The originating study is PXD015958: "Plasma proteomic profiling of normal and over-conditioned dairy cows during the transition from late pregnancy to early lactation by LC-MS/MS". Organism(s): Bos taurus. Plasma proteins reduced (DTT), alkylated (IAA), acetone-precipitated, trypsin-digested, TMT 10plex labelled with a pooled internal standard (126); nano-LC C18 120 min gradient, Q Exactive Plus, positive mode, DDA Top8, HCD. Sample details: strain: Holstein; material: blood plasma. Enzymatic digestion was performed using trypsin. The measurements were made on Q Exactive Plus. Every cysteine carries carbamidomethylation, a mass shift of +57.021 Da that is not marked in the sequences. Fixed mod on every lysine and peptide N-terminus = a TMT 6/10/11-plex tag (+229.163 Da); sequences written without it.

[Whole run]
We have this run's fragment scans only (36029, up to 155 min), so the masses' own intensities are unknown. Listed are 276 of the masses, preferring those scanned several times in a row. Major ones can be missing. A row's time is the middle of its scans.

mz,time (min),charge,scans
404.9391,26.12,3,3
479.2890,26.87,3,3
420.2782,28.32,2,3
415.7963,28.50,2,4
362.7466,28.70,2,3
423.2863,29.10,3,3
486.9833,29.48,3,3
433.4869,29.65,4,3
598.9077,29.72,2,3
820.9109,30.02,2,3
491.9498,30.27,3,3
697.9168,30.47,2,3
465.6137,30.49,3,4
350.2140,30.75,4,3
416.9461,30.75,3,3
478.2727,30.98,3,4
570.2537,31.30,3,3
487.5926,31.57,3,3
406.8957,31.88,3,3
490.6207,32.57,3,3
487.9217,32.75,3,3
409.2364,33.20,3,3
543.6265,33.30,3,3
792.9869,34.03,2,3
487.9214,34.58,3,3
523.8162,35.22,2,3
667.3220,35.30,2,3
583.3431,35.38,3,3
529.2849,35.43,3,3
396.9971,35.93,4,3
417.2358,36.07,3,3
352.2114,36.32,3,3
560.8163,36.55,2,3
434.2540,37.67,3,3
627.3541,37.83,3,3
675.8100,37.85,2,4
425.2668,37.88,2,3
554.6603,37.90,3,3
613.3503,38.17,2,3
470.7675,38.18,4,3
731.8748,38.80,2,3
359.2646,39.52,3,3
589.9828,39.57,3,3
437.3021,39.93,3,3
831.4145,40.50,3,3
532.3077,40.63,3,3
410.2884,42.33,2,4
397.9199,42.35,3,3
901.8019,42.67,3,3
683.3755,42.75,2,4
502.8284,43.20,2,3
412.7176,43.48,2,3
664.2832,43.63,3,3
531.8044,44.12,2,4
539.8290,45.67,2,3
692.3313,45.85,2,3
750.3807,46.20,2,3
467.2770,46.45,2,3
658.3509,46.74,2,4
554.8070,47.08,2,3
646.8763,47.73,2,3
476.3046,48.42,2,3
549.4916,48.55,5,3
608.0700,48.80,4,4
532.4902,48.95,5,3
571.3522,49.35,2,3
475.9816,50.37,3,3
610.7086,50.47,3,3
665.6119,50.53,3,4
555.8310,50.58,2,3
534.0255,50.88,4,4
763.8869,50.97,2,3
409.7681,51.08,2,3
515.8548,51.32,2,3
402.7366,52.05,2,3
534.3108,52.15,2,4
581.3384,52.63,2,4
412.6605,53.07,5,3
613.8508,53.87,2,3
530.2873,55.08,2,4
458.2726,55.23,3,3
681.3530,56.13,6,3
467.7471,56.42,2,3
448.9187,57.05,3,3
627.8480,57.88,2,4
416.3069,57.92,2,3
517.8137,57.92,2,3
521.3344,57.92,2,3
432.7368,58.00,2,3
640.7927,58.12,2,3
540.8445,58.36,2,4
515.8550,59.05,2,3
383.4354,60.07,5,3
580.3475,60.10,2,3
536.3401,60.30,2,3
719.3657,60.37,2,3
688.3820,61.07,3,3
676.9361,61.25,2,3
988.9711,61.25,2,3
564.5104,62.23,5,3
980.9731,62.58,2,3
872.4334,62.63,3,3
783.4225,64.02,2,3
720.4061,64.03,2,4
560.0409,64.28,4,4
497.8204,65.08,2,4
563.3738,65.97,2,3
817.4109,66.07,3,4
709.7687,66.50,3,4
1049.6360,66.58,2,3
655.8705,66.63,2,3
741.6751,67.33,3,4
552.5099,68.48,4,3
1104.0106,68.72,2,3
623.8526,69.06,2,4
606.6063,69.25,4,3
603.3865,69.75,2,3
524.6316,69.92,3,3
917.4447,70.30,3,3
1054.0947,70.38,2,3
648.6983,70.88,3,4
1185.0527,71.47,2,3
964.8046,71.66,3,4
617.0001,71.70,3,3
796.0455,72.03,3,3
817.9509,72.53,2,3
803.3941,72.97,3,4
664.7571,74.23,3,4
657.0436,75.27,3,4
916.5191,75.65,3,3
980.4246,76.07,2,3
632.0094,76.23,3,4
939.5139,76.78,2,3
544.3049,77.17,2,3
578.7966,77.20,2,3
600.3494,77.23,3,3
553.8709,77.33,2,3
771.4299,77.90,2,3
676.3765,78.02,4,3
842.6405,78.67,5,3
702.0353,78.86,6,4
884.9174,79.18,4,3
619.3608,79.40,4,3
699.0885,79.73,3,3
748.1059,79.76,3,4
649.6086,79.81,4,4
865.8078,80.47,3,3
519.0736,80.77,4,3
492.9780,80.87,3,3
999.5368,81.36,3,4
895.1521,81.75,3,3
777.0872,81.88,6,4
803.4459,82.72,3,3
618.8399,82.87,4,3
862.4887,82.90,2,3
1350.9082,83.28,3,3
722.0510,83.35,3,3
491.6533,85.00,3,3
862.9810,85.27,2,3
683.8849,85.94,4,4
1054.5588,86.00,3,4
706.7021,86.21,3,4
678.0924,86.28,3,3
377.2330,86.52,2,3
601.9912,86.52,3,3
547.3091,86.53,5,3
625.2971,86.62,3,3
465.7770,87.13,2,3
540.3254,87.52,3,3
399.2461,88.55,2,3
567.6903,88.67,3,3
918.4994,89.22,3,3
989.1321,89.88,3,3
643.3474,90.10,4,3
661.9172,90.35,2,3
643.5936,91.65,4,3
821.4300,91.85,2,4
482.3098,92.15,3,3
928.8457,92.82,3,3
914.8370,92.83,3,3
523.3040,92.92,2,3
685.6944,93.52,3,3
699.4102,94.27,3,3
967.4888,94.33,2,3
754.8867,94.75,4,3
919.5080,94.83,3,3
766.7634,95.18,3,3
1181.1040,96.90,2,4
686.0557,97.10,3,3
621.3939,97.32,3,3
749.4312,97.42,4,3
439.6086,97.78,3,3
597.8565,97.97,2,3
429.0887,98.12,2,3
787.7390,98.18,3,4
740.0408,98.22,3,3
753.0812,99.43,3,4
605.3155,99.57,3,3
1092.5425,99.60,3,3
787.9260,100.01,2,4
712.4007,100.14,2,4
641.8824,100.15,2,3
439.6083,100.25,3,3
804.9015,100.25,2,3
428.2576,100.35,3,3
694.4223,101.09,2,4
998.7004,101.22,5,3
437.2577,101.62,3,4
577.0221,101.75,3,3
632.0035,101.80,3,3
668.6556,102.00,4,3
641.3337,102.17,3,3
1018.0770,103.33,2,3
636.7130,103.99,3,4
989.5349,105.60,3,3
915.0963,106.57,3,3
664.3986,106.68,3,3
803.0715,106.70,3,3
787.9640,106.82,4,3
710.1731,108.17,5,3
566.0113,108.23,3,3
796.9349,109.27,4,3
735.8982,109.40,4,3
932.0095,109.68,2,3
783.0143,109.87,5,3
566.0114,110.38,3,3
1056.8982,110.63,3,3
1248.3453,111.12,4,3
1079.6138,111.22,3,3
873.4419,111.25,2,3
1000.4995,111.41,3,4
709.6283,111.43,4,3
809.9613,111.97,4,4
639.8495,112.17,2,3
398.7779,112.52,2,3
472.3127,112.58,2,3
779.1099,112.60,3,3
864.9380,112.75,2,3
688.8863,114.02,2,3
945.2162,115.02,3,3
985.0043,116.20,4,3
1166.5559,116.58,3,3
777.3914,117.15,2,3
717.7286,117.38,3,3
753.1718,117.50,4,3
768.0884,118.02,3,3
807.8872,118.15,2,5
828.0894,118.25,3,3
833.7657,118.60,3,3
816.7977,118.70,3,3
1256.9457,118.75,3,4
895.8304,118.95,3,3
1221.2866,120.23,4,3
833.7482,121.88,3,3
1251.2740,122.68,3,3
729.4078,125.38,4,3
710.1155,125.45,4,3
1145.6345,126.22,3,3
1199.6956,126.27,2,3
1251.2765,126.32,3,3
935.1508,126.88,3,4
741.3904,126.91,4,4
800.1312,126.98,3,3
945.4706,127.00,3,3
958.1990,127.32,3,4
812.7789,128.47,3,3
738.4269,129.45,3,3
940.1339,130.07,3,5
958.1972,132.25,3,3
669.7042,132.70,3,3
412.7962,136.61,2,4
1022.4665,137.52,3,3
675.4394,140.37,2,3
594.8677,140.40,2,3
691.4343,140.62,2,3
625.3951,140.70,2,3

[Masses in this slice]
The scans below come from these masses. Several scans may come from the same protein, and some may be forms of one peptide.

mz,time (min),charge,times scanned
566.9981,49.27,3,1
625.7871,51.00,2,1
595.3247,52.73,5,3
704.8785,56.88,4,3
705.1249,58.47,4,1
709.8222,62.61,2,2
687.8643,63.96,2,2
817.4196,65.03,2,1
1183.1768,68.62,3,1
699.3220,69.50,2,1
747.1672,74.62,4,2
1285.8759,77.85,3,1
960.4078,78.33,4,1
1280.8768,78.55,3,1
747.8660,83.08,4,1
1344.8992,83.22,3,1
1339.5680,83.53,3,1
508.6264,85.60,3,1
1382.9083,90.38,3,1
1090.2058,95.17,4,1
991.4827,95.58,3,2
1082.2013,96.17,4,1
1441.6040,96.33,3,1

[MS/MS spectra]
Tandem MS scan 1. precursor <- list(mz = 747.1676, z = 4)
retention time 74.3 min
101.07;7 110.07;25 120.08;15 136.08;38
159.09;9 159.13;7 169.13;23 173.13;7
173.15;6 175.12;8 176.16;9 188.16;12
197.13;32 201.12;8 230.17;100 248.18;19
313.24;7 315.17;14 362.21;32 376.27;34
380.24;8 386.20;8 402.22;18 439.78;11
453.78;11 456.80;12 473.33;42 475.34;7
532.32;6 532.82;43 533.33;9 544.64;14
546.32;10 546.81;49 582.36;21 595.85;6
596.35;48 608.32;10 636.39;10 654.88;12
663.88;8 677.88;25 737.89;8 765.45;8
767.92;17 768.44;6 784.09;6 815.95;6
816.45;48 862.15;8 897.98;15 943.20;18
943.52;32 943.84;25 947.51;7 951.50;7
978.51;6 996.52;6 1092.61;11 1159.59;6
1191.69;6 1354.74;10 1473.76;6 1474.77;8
Fragment assignments: 376.27 [y1]; 473.33 [y2]; 636.39 [y3]; 951.50 [y6]; 654.88 [y7(2+)]; 767.92 [y9(2+)]; 816.45 [y10(2+)]; 544.64 [y10(3+)]; 897.98 [y11(2+)]; 947.51 [y12(2+)]; 862.15 [y15(3+)]; 402.22 [b2]; 380.24 [b3(2+)]; 453.78 [b4(2+)]; 1092.61 [b5]; 546.81 [b5(2+)]; 1191.69 [b6]; 596.35 [b6(2+)]; 1354.74 [b7]; 677.88 [b7(2+)]; 784.09 [b14(3+)]; 120.08 [imm. F]; 136.08 [imm. Y]; 159.09 [imm. W]; 230.17 [whole tag]
Candidates:
1) GDKFWVYPPEKGEEYPK - 99%
Source protein: Hemopexin (HPX, Q3SZV7)

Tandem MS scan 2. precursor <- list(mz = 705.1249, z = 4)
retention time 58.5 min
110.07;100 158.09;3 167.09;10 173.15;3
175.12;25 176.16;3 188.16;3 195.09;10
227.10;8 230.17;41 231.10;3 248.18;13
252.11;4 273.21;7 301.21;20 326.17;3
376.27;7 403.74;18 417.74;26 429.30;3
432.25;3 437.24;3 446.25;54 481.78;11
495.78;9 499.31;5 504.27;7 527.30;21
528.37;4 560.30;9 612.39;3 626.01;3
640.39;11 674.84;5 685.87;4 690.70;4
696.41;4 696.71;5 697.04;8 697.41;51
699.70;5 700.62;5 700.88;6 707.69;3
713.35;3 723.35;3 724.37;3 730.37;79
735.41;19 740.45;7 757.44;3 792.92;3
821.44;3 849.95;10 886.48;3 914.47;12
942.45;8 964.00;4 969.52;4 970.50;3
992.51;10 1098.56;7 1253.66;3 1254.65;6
Fragment assignments: 175.12 [y1]; 504.27 [y4]; 730.37 [y6]; 942.45 [y8]; 685.87 [y10(2+)]; 735.41 [y11(2+)]; 792.92 [y12(2+)]; 821.44 [y13(2+)]; 849.95 [y14(2+)]; 914.47 [y15(2+)]; 964.00 [y16(2+)]; 992.51 [y17(2+)]; 707.69 [y18(3+)]; 301.21 [b1]; 527.30 [b3]; 640.39 [b4]; 697.41 [b5]; 417.74 [b6(2+)]; 446.25 [b7(2+)]; 495.78 [b8(2+)]; 560.30 [b9(2+)]; 674.84 [b12(2+)]; 724.37 [b13(2+)]; 626.01 [b15(3+)]; 696.71 [b17(3+)]; 158.09 [y1-NH3]; 713.35 [y6-NH3]; 437.24 [b7-H2O(2+)]; 273.21 [a1]; 499.31 [a3]; 612.39 [a4]; 700.62 [p-H2O(4+)]; 167.09 [internal GH-CO]; 195.09 [internal GH]; 227.10 [internal PE]; 231.10 [internal TE]; 252.11 [internal GHG]; 326.17 [internal PEV]; 429.30 [internal AK]; 528.37 [internal VAK]; 110.07 [imm. H]; 230.17 [whole tag]; 697.04 [b17(3+) M+1]; 700.88 [p-H2O(4+) M+1]
Candidates:
1) APELGHGVEGGN(+0.98)VAKPDPEVTER - 99%
Source protein: Hemopexin (HPX, Q3SZV7)

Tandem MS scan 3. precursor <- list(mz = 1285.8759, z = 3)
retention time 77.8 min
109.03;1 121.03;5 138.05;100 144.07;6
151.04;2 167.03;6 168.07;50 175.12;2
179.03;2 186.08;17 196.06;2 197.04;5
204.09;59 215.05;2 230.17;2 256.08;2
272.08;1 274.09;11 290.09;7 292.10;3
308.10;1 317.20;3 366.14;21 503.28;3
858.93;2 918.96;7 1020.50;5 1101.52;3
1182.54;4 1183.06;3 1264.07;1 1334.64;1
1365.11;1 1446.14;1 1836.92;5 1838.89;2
Fragment assignments: 175.12 [y1]; 317.20 [b1]; 503.28 [b2]; 1101.52 [b8]; 138.05 [HexNAc fragment oxonium]; 144.07 [HexNAc fragment oxonium]; 168.07 [HexNAc-2H2O oxonium]; 186.08 [HexNAc-H2O oxonium]; 204.09 [HexNAc oxonium]; 274.09 [NeuAc-H2O oxonium]; 290.09 [NeuGc-H2O oxonium]; 292.10 [NeuAc oxonium]; 308.10 [NeuGc oxonium]; 366.14 [HexHexNAc oxonium]; 918.96 [Y1(2+)]; 1020.50 [Y2(2+)]; 1182.54 [Y4(2+)]; 1836.92 [Y1]; 230.17 [whole tag]
Candidates:
1) SWPAVGN(+2220.77)CSSAIR at M+1 - 90%
Source protein: Hemopexin (HPX, Q3SZV7)

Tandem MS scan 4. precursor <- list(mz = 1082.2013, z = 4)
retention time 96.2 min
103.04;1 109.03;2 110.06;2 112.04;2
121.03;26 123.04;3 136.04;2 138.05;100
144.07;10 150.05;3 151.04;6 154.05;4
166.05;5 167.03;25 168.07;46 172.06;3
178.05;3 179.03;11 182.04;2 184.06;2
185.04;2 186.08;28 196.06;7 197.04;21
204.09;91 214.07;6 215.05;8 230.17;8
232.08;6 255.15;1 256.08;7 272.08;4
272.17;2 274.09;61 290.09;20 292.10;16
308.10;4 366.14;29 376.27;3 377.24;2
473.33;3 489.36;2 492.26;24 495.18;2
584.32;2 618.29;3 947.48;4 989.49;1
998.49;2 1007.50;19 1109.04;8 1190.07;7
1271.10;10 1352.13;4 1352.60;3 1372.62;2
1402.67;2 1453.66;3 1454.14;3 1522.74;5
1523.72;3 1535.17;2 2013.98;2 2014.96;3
Fragment assignments: 272.17 [y2]; 377.24 [b1]; 492.26 [b2]; 255.15 [y2-NH3]; 1522.74 [b12-NH3]; 138.05 [HexNAc fragment oxonium]; 144.07 [HexNAc fragment oxonium]; 168.07 [HexNAc-2H2O oxonium]; 186.08 [HexNAc-H2O oxonium]; 204.09 [HexNAc oxonium]; 366.14 [HexHexNAc oxonium]; 1007.50 [Y1(2+)]; 1109.04 [Y2(2+)]; 1190.07 [Y3(2+)]; 1271.10 [Y4(2+)]; 1352.13 [Y5(2+)]; 2013.98 [Y1]; 230.17 [whole tag]
Candidates:
1) FDPVTGEVNSTYPR, glycosylated (about 2515 Da of glycan, composition uncertain) - 90%
Source protein: Hemopexin (HPX, Q3SZV7)

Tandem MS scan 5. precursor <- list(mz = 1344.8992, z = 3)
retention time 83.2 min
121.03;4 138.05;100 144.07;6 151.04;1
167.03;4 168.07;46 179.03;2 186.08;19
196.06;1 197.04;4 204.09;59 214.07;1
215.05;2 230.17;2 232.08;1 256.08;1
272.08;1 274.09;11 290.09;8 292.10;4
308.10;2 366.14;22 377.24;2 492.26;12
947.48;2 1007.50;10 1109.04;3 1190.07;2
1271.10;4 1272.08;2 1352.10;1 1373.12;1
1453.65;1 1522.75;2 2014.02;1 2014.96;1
Fragment assignments: none made
Candidates: no peptide assigned

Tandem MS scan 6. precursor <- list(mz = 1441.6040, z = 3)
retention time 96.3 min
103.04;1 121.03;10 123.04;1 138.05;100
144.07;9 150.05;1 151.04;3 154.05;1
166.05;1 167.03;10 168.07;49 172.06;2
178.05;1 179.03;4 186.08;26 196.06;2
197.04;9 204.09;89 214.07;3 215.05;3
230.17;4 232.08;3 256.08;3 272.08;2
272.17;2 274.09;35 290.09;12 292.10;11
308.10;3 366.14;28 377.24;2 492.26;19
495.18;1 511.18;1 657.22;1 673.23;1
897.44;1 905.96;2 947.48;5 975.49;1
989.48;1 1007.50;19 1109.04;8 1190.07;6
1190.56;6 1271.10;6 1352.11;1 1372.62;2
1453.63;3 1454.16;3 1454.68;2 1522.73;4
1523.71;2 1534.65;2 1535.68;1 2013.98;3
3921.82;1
Fragment assignments: 272.17 [y2]; 377.24 [b1]; 492.26 [b2]; 975.49 [b7]; 1522.73 [b12-NH3]; 138.05 [HexNAc fragment oxonium]; 144.07 [HexNAc fragment oxonium]; 168.07 [HexNAc-2H2O oxonium]; 186.08 [HexNAc-H2O oxonium]; 204.09 [HexNAc oxonium]; 274.09 [NeuAc-H2O oxonium]; 290.09 [NeuGc-H2O oxonium]; 292.10 [NeuAc oxonium]; 308.10 [NeuGc oxonium]; 366.14 [HexHexNAc oxonium]; 657.22 [HexHexNAcNeuAc oxonium]; 905.96 [Y0(2+)]; 1007.50 [Y1(2+)]; 1109.04 [Y2(2+)]; 1190.07 [Y3(2+)]; 1271.10 [Y4(2+)]; 1352.11 [Y5(2+)]; 2013.98 [Y1]; 230.17 [whole tag]
Candidates:
1) FDPVTGEVN(+2511.86)STYPR - 90%
Source protein: Hemopexin (HPX, Q3SZV7)

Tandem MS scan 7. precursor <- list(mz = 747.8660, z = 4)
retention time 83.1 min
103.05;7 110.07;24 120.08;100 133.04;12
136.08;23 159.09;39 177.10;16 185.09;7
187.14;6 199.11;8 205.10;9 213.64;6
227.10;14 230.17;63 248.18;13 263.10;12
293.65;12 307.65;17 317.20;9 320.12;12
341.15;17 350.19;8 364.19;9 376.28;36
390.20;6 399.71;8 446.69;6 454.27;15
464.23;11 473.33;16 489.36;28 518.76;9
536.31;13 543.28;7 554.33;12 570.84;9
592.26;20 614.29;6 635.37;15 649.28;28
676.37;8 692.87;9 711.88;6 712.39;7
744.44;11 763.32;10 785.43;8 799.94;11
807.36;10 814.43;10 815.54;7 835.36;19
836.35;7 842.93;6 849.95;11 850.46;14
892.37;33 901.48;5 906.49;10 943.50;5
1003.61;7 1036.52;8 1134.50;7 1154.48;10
Fragment assignments: 376.28 [y1]; 489.36 [y2]; 390.20 [b1]; 592.26 [b3]; 649.28 [b4]; 835.36 [b5]; 892.37 [b6]; 1154.48 [b8]; 1003.61 [y7-CH4SO]; 807.36 [a5]; 320.12 [internal GFD]; 110.07 [imm. H]; 120.08 [imm. F]; 133.04 [imm. C(cam)]; 159.09 [imm. W]; 230.17 [whole tag]
Candidates:
1) CSDGWGFDATTLDEHGNM(+15.99)LFLK - 90%
Source protein: Hemopexin (HPX, Q3SZV7)

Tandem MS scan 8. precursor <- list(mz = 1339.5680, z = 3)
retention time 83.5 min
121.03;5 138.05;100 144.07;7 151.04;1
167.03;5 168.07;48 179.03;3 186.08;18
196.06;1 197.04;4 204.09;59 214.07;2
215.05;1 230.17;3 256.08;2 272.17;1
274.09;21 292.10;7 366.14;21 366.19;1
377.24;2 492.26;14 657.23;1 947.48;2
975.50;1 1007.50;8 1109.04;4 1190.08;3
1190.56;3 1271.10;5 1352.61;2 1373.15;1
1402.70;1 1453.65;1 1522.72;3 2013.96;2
Fragment assignments: 272.17 [y2]; 377.24 [b1]; 492.26 [b2]; 975.50 [b7]; 947.48 [y8-H2O]; 1522.72 [b12-NH3]; 138.05 [HexNAc fragment oxonium]; 144.07 [HexNAc fragment oxonium]; 168.07 [HexNAc-2H2O oxonium]; 186.08 [HexNAc-H2O oxonium]; 204.09 [HexNAc oxonium]; 274.09 [NeuAc-H2O oxonium]; 292.10 [NeuAc oxonium]; 366.14 [HexHexNAc oxonium]; 657.23 [HexHexNAcNeuAc oxonium]; 1007.50 [Y1(2+)]; 1109.04 [Y2(2+)]; 1190.08 [Y3(2+)]; 1271.10 [Y4(2+)]; 2013.96 [Y1]; 230.17 [whole tag]
Candidates:
1) FDPVTGEVN(+2204.77)STYPR at M+1 - 90%
Source protein: Hemopexin (HPX, Q3SZV7)

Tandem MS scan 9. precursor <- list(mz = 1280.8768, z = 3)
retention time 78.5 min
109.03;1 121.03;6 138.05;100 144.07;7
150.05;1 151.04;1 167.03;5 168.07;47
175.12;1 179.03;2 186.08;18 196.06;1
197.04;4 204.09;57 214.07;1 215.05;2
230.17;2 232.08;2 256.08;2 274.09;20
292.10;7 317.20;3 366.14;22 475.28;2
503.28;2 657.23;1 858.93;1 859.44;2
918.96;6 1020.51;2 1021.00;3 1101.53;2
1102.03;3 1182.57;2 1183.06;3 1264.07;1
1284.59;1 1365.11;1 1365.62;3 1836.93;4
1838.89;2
Fragment assignments: 175.12 [y1]; 317.20 [b1]; 503.28 [b2]; 1101.53 [b8]; 475.28 [a2]; 138.05 [HexNAc fragment oxonium]; 144.07 [HexNAc fragment oxonium]; 168.07 [HexNAc-2H2O oxonium]; 186.08 [HexNAc-H2O oxonium]; 204.09 [HexNAc oxonium]; 274.09 [NeuAc-H2O oxonium]; 292.10 [NeuAc oxonium]; 366.14 [HexHexNAc oxonium]; 657.23 [HexHexNAcNeuAc oxonium]; 918.96 [Y1(2+)]; 1020.51 [Y2(2+)]; 1182.57 [Y4(2+)]; 1836.93 [Y1]; 230.17 [whole tag]
Candidates:
1) SWPAVGN(+2204.77)CSSAIR at M+2 - 90%
Source protein: Hemopexin (HPX, Q3SZV7)

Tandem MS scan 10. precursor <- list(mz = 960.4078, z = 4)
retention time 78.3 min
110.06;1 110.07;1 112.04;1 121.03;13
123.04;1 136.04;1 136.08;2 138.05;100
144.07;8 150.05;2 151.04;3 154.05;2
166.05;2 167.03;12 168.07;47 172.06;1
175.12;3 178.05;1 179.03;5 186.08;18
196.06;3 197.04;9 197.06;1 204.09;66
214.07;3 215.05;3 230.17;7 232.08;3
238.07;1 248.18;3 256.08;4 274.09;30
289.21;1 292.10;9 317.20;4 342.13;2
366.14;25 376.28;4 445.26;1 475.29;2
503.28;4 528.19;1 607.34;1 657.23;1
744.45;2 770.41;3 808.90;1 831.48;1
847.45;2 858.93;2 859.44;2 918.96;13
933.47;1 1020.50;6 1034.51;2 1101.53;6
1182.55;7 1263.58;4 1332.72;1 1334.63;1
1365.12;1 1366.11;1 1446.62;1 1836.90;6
Fragment assignments: 175.12 [y1]; 1034.51 [y10]; 317.20 [b1]; 503.28 [b2]; 1101.53 [b8]; 289.21 [a1]; 475.29 [a2]; 138.05 [HexNAc fragment oxonium]; 144.07 [HexNAc fragment oxonium]; 168.07 [HexNAc-2H2O oxonium]; 186.08 [HexNAc-H2O oxonium]; 204.09 [HexNAc oxonium]; 274.09 [NeuAc-H2O oxonium]; 292.10 [NeuAc oxonium]; 366.14 [HexHexNAc oxonium]; 528.19 [Hex2HexNAc oxonium]; 657.23 [HexHexNAcNeuAc oxonium]; 918.96 [Y1(2+)]; 1020.50 [Y2(2+)]; 1182.55 [Y4(2+)]; 1263.58 [Y5(2+)]; 1836.90 [Y1]; 230.17 [whole tag]
Candidates:
1) SWPAVGN(+2204.77)CSSAIR - 90%
Source protein: Hemopexin (HPX, Q3SZV7)

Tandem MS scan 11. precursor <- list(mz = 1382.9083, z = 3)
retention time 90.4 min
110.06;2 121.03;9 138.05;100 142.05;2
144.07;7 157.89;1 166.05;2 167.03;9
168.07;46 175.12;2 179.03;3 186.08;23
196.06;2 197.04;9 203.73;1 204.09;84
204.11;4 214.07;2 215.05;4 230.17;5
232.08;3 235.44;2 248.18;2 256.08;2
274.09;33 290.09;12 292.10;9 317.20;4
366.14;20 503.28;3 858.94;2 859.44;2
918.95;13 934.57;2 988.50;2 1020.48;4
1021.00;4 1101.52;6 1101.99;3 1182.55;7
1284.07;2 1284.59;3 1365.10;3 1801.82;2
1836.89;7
Fragment assignments: 175.12 [y1]; 317.20 [b1]; 503.28 [b2]; 1101.52 [b8]; 138.05 [HexNAc fragment oxonium]; 144.07 [HexNAc fragment oxonium]; 168.07 [HexNAc-2H2O oxonium]; 186.08 [HexNAc-H2O oxonium]; 204.09 [HexNAc oxonium]; 274.09 [NeuAc-H2O oxonium]; 292.10 [NeuAc oxonium]; 366.14 [HexHexNAc oxonium]; 918.95 [Y1(2+)]; 1020.48 [Y2(2+)]; 1182.55 [Y4(2+)]; 1836.89 [Y1]; 230.17 [whole tag]
Candidates:
1) SWPAVGNCSSAIR, glycosylated (about 2513 Da of glycan, composition uncertain) - 90%
Source protein: Hemopexin (HPX, Q3SZV7)

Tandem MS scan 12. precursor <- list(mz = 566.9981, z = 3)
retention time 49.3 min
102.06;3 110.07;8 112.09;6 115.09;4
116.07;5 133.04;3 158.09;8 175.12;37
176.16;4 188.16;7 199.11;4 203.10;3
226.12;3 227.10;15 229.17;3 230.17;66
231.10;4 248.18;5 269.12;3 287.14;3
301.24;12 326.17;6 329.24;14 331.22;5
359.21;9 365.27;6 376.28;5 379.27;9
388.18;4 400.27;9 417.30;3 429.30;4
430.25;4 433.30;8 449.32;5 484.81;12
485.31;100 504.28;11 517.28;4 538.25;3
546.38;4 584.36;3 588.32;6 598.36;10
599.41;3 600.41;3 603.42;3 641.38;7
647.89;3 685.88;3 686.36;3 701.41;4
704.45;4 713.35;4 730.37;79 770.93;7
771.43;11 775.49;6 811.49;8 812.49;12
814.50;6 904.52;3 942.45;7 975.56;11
Compared with scan 2, this peptide measures about 1118.50 Da lighter. The peaks in common include that scan's y1, y4, y6, y8 and y10(2+).
Fragment assignments: 175.12 [y1]; 504.28 [y4]; 730.37 [y6]; 942.45 [y8]; 685.88 [y10(2+)]; 329.24 [b1]; 400.27 [b2]; 379.27 [b3(2+)]; 485.31 [b5(2+)]; 598.36 [b7(2+)]; 647.89 [b8(2+)]; 158.09 [y1-NH3]; 287.14 [y2-NH3]; 388.18 [y3-NH3]; 713.35 [y6-NH3]; 301.24 [a1]; 199.11 [internal PE-CO]; 203.10 [internal TE-CO]; 227.10 [internal PE]; 231.10 [internal TE]; 326.17 [internal PEV]; 429.30 [internal AK]; 538.25 [internal PDPEV]; 641.38 [internal AKPD]; 102.06 [imm. E]; 112.09 [imm. R-NH3]; 230.17 [whole tag]
Candidates:
1) VAKPDPEVTER - 99%
Source protein: Hemopexin (HPX, Q3SZV7)

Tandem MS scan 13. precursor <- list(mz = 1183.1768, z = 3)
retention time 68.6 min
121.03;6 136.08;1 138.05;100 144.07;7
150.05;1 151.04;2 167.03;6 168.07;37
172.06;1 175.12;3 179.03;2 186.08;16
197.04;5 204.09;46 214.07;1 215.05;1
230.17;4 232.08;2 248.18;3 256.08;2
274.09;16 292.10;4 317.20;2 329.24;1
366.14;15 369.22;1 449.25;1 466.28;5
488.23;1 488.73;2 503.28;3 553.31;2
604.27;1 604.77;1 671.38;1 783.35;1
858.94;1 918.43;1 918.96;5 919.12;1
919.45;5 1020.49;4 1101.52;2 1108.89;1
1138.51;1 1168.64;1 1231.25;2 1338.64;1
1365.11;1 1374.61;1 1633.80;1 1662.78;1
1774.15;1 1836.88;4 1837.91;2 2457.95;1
Fragment assignments: 175.12 [y1]; 317.20 [b1]; 503.28 [b2]; 671.38 [b4]; 1101.52 [b8]; 138.05 [HexNAc fragment oxonium]; 144.07 [HexNAc fragment oxonium]; 168.07 [HexNAc-2H2O oxonium]; 186.08 [HexNAc-H2O oxonium]; 204.09 [HexNAc oxonium]; 274.09 [NeuAc-H2O oxonium]; 292.10 [NeuAc oxonium]; 366.14 [HexHexNAc oxonium]; 918.96 [Y1(2+)]; 1020.49 [Y2(2+)]; 1836.88 [Y1]; 230.17 [whole tag]
Candidates:
1) SWPAVGN(+1913.68)CSSAIR - 90%
Source protein: Hemopexin (HPX, Q3SZV7)

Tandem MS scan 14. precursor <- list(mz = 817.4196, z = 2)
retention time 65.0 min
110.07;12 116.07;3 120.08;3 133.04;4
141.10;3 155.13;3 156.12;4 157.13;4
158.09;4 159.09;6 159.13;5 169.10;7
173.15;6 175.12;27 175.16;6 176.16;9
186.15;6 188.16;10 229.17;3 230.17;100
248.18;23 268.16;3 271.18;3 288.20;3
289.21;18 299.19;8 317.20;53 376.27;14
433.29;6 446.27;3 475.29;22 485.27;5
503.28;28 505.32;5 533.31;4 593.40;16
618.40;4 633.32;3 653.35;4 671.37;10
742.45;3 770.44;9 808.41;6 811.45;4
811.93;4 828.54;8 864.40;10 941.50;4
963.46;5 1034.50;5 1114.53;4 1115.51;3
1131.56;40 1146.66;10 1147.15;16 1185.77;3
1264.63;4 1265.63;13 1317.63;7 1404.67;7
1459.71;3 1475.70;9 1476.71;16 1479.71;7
Fragment assignments: 175.12 [y1]; 288.20 [y2]; 446.27 [y4]; 533.31 [y5]; 864.40 [y8]; 963.46 [y9]; 1034.50 [y10]; 1131.56 [y11]; 1317.63 [y12]; 317.20 [b1]; 503.28 [b2]; 671.37 [b4]; 770.44 [b5]; 941.50 [b7]; 1459.71 [b12]; 158.09 [y1-NH3]; 271.18 [y2-NH3]; 1114.53 [y11-NH3]; 485.27 [b2-H2O]; 653.35 [b4-H2O]; 289.21 [a1]; 475.29 [a2]; 808.41 [p-H2O(2+)]; 141.10 [internal PA-CO]; 169.10 [internal PA]; 268.16 [internal PAV]; 133.04 [imm. C(cam)]; 159.09 [imm. W]; 230.17 [whole tag]
Candidates:
1) SWPAVGNCSSAIR - 99%
Source protein: Hemopexin (HPX, Q3SZV7)

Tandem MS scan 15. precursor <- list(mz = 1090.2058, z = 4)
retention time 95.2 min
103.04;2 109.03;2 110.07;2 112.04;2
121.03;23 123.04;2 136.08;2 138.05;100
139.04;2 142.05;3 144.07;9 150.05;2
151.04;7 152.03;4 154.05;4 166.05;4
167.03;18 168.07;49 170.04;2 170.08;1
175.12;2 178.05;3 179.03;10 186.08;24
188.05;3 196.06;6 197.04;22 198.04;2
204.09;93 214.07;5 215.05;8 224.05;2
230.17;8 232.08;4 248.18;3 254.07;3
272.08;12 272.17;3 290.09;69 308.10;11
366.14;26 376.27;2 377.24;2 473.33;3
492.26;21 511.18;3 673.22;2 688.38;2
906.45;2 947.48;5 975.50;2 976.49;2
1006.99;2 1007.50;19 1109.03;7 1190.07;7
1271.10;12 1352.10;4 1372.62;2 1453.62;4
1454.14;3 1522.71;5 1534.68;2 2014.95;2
Fragment assignments: 175.12 [y1]; 272.17 [y2]; 377.24 [b1]; 492.26 [b2]; 688.38 [b4]; 975.50 [b7]; 1522.71 [b12-NH3]; 138.05 [HexNAc fragment oxonium]; 144.07 [HexNAc fragment oxonium]; 168.07 [HexNAc-2H2O oxonium]; 186.08 [HexNAc-H2O oxonium]; 204.09 [HexNAc oxonium]; 290.09 [NeuGc-H2O oxonium]; 308.10 [NeuGc oxonium]; 366.14 [HexHexNAc oxonium]; 1007.50 [Y1(2+)]; 1109.03 [Y2(2+)]; 1190.07 [Y3(2+)]; 1271.10 [Y4(2+)]; 1352.10 [Y5(2+)]; 136.08 [imm. Y]; 230.17 [whole tag]
Candidates:
1) FDPVTGEVNSTYPR with an N-glycan of about 2545 Da, composition not settled, taking the precursor as the M+2 isotope peak - 90%
Source protein: Hemopexin (HPX, Q3SZV7)

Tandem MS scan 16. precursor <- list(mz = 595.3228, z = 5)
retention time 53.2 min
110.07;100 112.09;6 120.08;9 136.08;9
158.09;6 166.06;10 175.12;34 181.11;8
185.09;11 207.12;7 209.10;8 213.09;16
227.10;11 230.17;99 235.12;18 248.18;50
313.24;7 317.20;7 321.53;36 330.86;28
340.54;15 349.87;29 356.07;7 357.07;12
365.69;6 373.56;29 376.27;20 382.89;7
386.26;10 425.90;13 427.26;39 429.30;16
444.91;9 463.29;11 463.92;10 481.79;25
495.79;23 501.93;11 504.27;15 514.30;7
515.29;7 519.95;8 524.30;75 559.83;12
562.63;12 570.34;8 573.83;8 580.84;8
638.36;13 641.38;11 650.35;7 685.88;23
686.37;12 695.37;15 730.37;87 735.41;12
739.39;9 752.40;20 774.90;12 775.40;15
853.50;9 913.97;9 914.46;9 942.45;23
Relative to scan 12, this peptide measures about 1273.61 Da heavier. Shared peaks include scan 12's y1, y4, y6, y8 and y10(2+).
Fragment assignments: 175.12 [y1]; 504.27 [y4]; 730.37 [y6]; 365.69 [y6(2+)]; 942.45 [y8]; 650.35 [y9(2+)]; 685.88 [y10(2+)]; 735.41 [y11(2+)]; 913.97 [y15(2+)]; 853.50 [b6]; 427.26 [b6(2+)]; 495.79 [b7(2+)]; 330.86 [b7(3+)]; 524.30 [b8(2+)]; 349.87 [b8(3+)]; 573.83 [b9(2+)]; 382.89 [b9(3+)]; 638.36 [b10(2+)]; 425.90 [b10(3+)]; 444.91 [b11(3+)]; 695.37 [b12(2+)]; 463.92 [b12(3+)]; 752.40 [b13(2+)]; 501.93 [b13(3+)]; 158.09 [y1-NH3]; 515.29 [b8-H2O(2+)]; 686.37 [b12-H2O(2+)]; 185.09 [internal PD-CO]; 213.09 [internal PD]; 227.10 [internal PE]; 429.30 [internal AK]; 570.34 [internal KPD]; 641.38 [internal AKPD]; 110.07 [imm. H]; 112.09 [imm. R-NH3]; 230.17 [whole tag]
Candidates:
1) RAPELGHGVEGGNVAKPDPEVTER - 99%
Source protein: Hemopexin (HPX, Q3SZV7)

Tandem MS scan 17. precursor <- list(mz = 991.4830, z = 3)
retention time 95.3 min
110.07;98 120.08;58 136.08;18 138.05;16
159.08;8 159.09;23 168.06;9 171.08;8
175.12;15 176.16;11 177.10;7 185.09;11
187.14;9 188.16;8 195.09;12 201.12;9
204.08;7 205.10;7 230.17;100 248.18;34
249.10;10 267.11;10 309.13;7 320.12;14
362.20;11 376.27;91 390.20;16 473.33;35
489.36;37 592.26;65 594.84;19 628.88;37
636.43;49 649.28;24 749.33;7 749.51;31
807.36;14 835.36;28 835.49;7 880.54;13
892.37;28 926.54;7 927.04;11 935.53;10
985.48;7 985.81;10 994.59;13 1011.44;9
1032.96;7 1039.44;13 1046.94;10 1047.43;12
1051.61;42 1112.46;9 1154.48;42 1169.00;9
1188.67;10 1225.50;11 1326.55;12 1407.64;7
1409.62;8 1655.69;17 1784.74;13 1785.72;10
Relative to scan 7, this peptide measures about 16.01 Da lighter. Shared peaks include that scan's b1, b3, b4, b5, b6, b8, y1 and y2.
Fragment assignments: 376.27 [y1]; 489.36 [y2]; 636.43 [y3]; 749.51 [y4]; 880.54 [y5]; 994.59 [y6]; 1051.61 [y7]; 1188.67 [y8]; 594.84 [y8(2+)]; 390.20 [b1]; 592.26 [b3]; 649.28 [b4]; 835.36 [b5]; 892.37 [b6]; 1039.44 [b7]; 1154.48 [b8]; 1225.50 [b9]; 1326.55 [b10]; 1655.69 [b13]; 1784.74 [b14]; 1046.94 [b17(2+)]; 1112.46 [b18(2+)]; 1169.00 [b19(2+)]; 1409.62 [b11-H2O]; 362.20 [a1]; 807.36 [a5]; 985.48 [p-H2O(3+)]; 985.81 [p-NH3(3+)]; 177.10 [internal GF-CO]; 195.09 [internal HG]; 205.10 [internal GF]; 249.10 [internal EH-H2O]; 267.11 [internal EH]; 309.13 [internal HGN]; 320.12 [internal GFD]; 110.07 [imm. H]; 120.08 [imm. F]; 159.09 [imm. W]; 230.17 [whole tag]
Candidates:
1) CSDGWGFDATTLDEHGNMLFLK - 99%
Source protein: Hemopexin (HPX, Q3SZV7)

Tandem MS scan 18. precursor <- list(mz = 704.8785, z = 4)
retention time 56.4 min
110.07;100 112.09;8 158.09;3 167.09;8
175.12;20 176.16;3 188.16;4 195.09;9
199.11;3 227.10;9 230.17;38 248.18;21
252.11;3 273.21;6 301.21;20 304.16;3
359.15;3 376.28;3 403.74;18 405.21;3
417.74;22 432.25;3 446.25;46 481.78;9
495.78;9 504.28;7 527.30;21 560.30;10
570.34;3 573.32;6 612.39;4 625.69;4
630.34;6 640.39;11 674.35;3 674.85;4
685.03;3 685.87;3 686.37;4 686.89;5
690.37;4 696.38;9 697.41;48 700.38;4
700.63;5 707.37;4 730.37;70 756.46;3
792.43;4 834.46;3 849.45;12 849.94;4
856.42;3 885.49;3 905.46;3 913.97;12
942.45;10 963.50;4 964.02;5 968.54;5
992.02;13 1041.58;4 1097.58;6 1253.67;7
Relative to scan 2, this peptide measures about 0.99 Da lighter. Shared peaks include that scan's b7(2+), b8(2+), b9(2+), y1, y4, y6, y8 and y10(2+). Shifted by that mass, divided by the ion's charge: scan 2's b12(2+) to 674.35, b15(3+) to 625.69, b17(3+) to 696.38, y12(2+) to 792.43, y14(2+) to 849.45.
Fragment assignments: 175.12 [y1]; 304.16 [y2]; 405.21 [y3]; 504.28 [y4]; 730.37 [y6]; 942.45 [y8]; 685.87 [y10(2+)]; 792.43 [y12(2+)]; 849.45 [y14(2+)]; 913.97 [y15(2+)]; 963.50 [y16(2+)]; 992.02 [y17(2+)]; 707.37 [y18(3+)]; 301.21 [b1]; 527.30 [b3]; 640.39 [b4]; 697.41 [b5]; 834.46 [b6]; 417.74 [b6(2+)]; 446.25 [b7(2+)]; 495.78 [b8(2+)]; 560.30 [b9(2+)]; 674.35 [b12(2+)]; 625.69 [b15(3+)]; 696.38 [b17(3+)]; 158.09 [y1-NH3]; 905.46 [y15-NH3(2+)]; 273.21 [a1]; 612.39 [a4]; 700.38 [p-H2O(4+)]; 700.63 [p-NH3(4+)]; 167.09 [internal GH-CO]; 195.09 [internal GH]; 199.11 [internal PE-CO]; 227.10 [internal PE]; 252.11 [internal GHG]; 570.34 [internal KPD]; 110.07 [imm. H]; 112.09 [imm. R-NH3]; 230.17 [whole tag]; 674.85 [b12(2+) M+1]
Candidates:
1) APELGHGVEGGNVAKPDPEVTER - 99%
Source protein: Hemopexin (HPX, Q3SZV7)

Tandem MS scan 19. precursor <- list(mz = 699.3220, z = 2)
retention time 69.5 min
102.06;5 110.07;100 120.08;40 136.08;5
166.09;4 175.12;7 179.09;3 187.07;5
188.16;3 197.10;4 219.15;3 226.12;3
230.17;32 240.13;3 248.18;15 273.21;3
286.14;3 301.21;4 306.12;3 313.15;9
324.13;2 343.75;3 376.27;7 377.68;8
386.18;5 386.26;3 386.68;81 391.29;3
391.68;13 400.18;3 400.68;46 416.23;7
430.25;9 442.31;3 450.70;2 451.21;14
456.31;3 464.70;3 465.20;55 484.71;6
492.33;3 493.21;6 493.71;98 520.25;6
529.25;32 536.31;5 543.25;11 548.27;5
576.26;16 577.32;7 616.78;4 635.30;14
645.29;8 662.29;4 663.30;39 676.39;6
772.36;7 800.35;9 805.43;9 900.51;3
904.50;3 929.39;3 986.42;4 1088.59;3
Fragment assignments: 166.09 [y1]; 313.15 [y2]; 416.23 [b2]; 576.26 [b3]; 663.30 [b4]; 800.35 [b5]; 400.68 [b5(2+)]; 929.39 [b6]; 465.20 [b6(2+)]; 986.42 [b7]; 493.71 [b7(2+)]; 543.25 [b8(2+)]; 616.78 [b9(2+)]; 645.29 [b4-H2O]; 391.68 [b5-H2O(2+)]; 484.71 [b7-H2O(2+)]; 548.27 [a3]; 635.30 [a4]; 187.07 [internal EG]; 286.14 [internal EGV]; 306.12 [internal HEG-H2O]; 324.13 [internal HEG]; 102.06 [imm. E]; 110.07 [imm. H]; 120.08 [imm. F]; 230.17 [whole tag]
Candidates:
1) GECSHEGVFF - 99%
Source protein: Hemopexin (HPX, Q3SZV7)

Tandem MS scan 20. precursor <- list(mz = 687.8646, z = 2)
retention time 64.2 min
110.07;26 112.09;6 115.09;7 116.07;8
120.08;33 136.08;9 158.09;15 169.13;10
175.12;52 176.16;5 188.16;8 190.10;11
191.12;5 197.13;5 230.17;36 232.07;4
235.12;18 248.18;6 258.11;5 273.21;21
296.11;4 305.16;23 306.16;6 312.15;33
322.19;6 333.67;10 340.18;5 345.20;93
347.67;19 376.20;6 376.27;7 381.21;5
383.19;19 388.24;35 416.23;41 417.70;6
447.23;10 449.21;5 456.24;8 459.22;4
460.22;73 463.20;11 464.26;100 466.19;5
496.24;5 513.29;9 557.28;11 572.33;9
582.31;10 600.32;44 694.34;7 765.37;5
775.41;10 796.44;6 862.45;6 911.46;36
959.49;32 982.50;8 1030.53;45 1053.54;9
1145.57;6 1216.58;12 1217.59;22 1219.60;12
Fragment assignments: 175.12 [y1]; 322.19 [y2]; 464.26 [y4]; 775.41 [y7]; 862.45 [y8]; 959.49 [y9]; 1030.53 [y10]; 345.20 [b1]; 416.23 [b2]; 513.29 [b3]; 600.32 [b4]; 796.44 [b6]; 911.46 [b7]; 982.50 [b8]; 1053.54 [b9]; 158.09 [y1-NH3]; 305.16 [y2-NH3]; 376.20 [y3-NH3]; 447.23 [y4-NH3]; 582.31 [b4-H2O]; 388.24 [a2]; 572.33 [a4]; 169.13 [internal PV-CO]; 197.13 [internal PV]; 258.11 [internal DAA]; 312.15 [internal PVD]; 381.21 [internal PSPV]; 383.19 [internal PVDA]; 496.24 [internal PSPVD]; 112.09 [imm. R-NH3]; 120.08 [imm. F]; 230.17 [whole tag]
Candidates:
1) DAPSPVDAAFR - 99%
Source protein: Hemopexin (HPX, Q3SZV7)

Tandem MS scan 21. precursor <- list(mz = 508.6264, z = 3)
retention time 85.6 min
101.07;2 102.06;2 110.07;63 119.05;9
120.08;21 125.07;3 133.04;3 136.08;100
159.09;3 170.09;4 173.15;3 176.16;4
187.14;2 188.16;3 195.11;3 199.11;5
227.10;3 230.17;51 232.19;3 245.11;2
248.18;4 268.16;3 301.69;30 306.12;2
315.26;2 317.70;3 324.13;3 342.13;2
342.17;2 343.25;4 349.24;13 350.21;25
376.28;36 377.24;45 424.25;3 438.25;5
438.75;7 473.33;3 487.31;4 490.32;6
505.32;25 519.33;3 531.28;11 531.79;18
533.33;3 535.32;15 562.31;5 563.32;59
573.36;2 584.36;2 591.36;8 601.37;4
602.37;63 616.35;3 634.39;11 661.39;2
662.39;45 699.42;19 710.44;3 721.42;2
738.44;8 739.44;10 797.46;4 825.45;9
Fragment assignments: 376.28 [y1]; 505.32 [y2]; 602.37 [y3]; 301.69 [y3(2+)]; 699.42 [y4]; 350.21 [y4(2+)]; 377.24 [b1]; 563.32 [b2]; 662.39 [b3]; 825.45 [b4]; 487.31 [y2-H2O]; 584.36 [y3-H2O]; 349.24 [a1]; 535.32 [a2]; 634.39 [a3]; 797.46 [a4]; 195.11 [internal PP]; 199.11 [internal PE-CO]; 227.10 [internal PE]; 102.06 [imm. E]; 120.08 [imm. F]; 136.08 [imm. Y]; 159.09 [imm. W]; 230.17 [whole tag]
Candidates:
1) FWVYPPEK - 99%
Source protein: Hemopexin (HPX, Q3SZV7)

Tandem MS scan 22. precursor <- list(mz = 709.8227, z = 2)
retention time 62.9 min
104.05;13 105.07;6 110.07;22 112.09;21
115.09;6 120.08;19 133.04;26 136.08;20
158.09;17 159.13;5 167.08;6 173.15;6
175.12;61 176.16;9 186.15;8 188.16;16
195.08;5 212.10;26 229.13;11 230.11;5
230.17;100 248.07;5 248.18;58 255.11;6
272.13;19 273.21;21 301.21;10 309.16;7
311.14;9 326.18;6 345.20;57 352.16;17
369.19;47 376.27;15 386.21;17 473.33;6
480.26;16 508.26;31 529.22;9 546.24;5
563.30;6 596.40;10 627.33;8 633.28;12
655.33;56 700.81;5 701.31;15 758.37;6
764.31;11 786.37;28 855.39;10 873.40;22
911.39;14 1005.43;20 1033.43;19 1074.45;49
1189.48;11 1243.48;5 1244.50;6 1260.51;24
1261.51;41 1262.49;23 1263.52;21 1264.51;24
Fragment assignments: 175.12 [y1]; 386.21 [y3]; 546.24 [y4]; 633.28 [y5]; 764.31 [y6]; 911.39 [y7]; 1074.45 [y8]; 345.20 [b1]; 508.26 [b2]; 655.33 [b3]; 786.37 [b4]; 873.40 [b5]; 1033.43 [b6]; 158.09 [y1-NH3]; 272.13 [y2-NH3]; 369.19 [y3-NH3]; 529.22 [y4-NH3]; 855.39 [b5-H2O]; 480.26 [a2]; 627.33 [a3]; 758.37 [a4]; 1005.43 [a6]; 700.81 [p-H2O(2+)]; 701.31 [p-NH3(2+)]; 212.10 [internal PN]; 248.07 [internal SC]; 311.14 [internal YF]; 104.05 [imm. M]; 112.09 [imm. R-NH3]; 120.08 [imm. F]; 133.04 [imm. C(cam)]; 136.08 [imm. Y]; 230.17 [whole tag]
Candidates:
1) DYFMSCPNR - 99%
Source protein: Hemopexin (HPX, Q3SZV7)

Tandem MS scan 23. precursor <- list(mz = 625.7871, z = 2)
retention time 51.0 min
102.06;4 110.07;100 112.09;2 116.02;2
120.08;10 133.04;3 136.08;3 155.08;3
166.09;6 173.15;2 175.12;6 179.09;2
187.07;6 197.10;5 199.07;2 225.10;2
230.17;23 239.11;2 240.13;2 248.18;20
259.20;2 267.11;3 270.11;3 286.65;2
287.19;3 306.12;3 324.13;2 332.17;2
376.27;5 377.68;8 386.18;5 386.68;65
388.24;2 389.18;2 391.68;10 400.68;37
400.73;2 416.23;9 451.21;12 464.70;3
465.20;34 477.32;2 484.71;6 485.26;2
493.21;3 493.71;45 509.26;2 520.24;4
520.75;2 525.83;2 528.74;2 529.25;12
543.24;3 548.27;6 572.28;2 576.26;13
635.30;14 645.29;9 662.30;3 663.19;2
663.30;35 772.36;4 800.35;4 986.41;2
Compared with scan 19, this peptide measures about 147.07 Da lighter. The peaks in common include scan 19's b4, b5, b5(2+), b6(2+), b7, b7(2+), b8(2+) and y1.
Fragment assignments: 166.09 [y1]; 287.19 [b1]; 416.23 [b2]; 576.26 [b3]; 663.30 [b4]; 800.35 [b5]; 400.68 [b5(2+)]; 465.20 [b6(2+)]; 986.41 [b7]; 493.71 [b7(2+)]; 543.24 [b8(2+)]; 645.29 [b4-H2O]; 391.68 [b5-H2O(2+)]; 484.71 [b7-H2O(2+)]; 259.20 [a1]; 388.24 [a2]; 548.27 [a3]; 635.30 [a4]; 772.36 [a5]; 187.07 [internal EG]; 197.10 [internal SH-CO]; 225.10 [internal SH]; 239.11 [internal HE-CO]; 267.11 [internal HE]; 306.12 [internal HEG-H2O]; 324.13 [internal HEG]; 102.06 [imm. E]; 110.07 [imm. H]; 120.08 [imm. F]; 133.04 [imm. C(cam)]; 230.17 [whole tag]
Candidates:
1) GECSHEGVF - 99%
Source protein: Hemopexin (HPX, Q3SZV7)

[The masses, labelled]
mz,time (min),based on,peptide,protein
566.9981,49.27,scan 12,VAKPDPEVTER,HPX
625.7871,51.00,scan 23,GECSHEGVF,HPX
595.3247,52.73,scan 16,RAPELGHGVEGGNVAKPDPEVTER,HPX
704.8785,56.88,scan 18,APELGHGVEGGNVAKPDPEVTER,HPX
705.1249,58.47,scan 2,APELGHGVEGGN(+0.98)VAKPDPEVTER,HPX
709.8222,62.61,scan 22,DYFMSCPNR,HPX
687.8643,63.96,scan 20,DAPSPVDAAFR,HPX
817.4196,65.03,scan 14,SWPAVGNCSSAIR,HPX
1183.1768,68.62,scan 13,SWPAVGN(+1913.68)CSSAIR,HPX
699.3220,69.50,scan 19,GECSHEGVFF,HPX
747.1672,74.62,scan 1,GDKFWVYPPEKGEEYPK,HPX
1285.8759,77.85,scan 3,SWPAVGN(+2220.77)CSSAIR at M+1,HPX
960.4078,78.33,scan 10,SWPAVGN(+2204.77)CSSAIR,HPX
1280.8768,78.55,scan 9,SWPAVGN(+2204.77)CSSAIR at M+2,HPX
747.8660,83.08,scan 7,CSDGWGFDATTLDEHGNM(+15.99)LFLK,HPX
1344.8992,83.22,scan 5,unknown,-
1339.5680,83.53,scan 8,FDPVTGEVN(+2204.77)STYPR at M+1,HPX
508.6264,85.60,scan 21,FWVYPPEK,HPX
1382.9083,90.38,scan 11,"SWPAVGNCSSAIR with an N-glycan of about 2513 Da, composition not settled",HPX
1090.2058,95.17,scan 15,"FDPVTGEVNSTYPR carrying about 2545 Da of N-glycan of unsettled composition, taking the precursor as the M+2 isotope peak",HPX
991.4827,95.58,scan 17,CSDGWGFDATTLDEHGNMLFLK,HPX
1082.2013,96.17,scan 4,FDPVTGEVNSTYPR carrying about 2515 Da of N-glycan of unsettled composition,HPX
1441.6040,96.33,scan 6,FDPVTGEVN(+2511.86)STYPR,HPX

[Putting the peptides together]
- Scans 1, 2, 3, 4, 6, 7, 8, 9, 10, 11, 12, 13, 14, 15, 16, 17, 18, 19, 20, 21, 22 and 23: 12 peptides of Hemopexin (HPX, Q3SZV7). These scans cover residues 28-73, 94-104, 115-131, 153-162, 182-194, 210-223 and 227-235 of its 459 residues.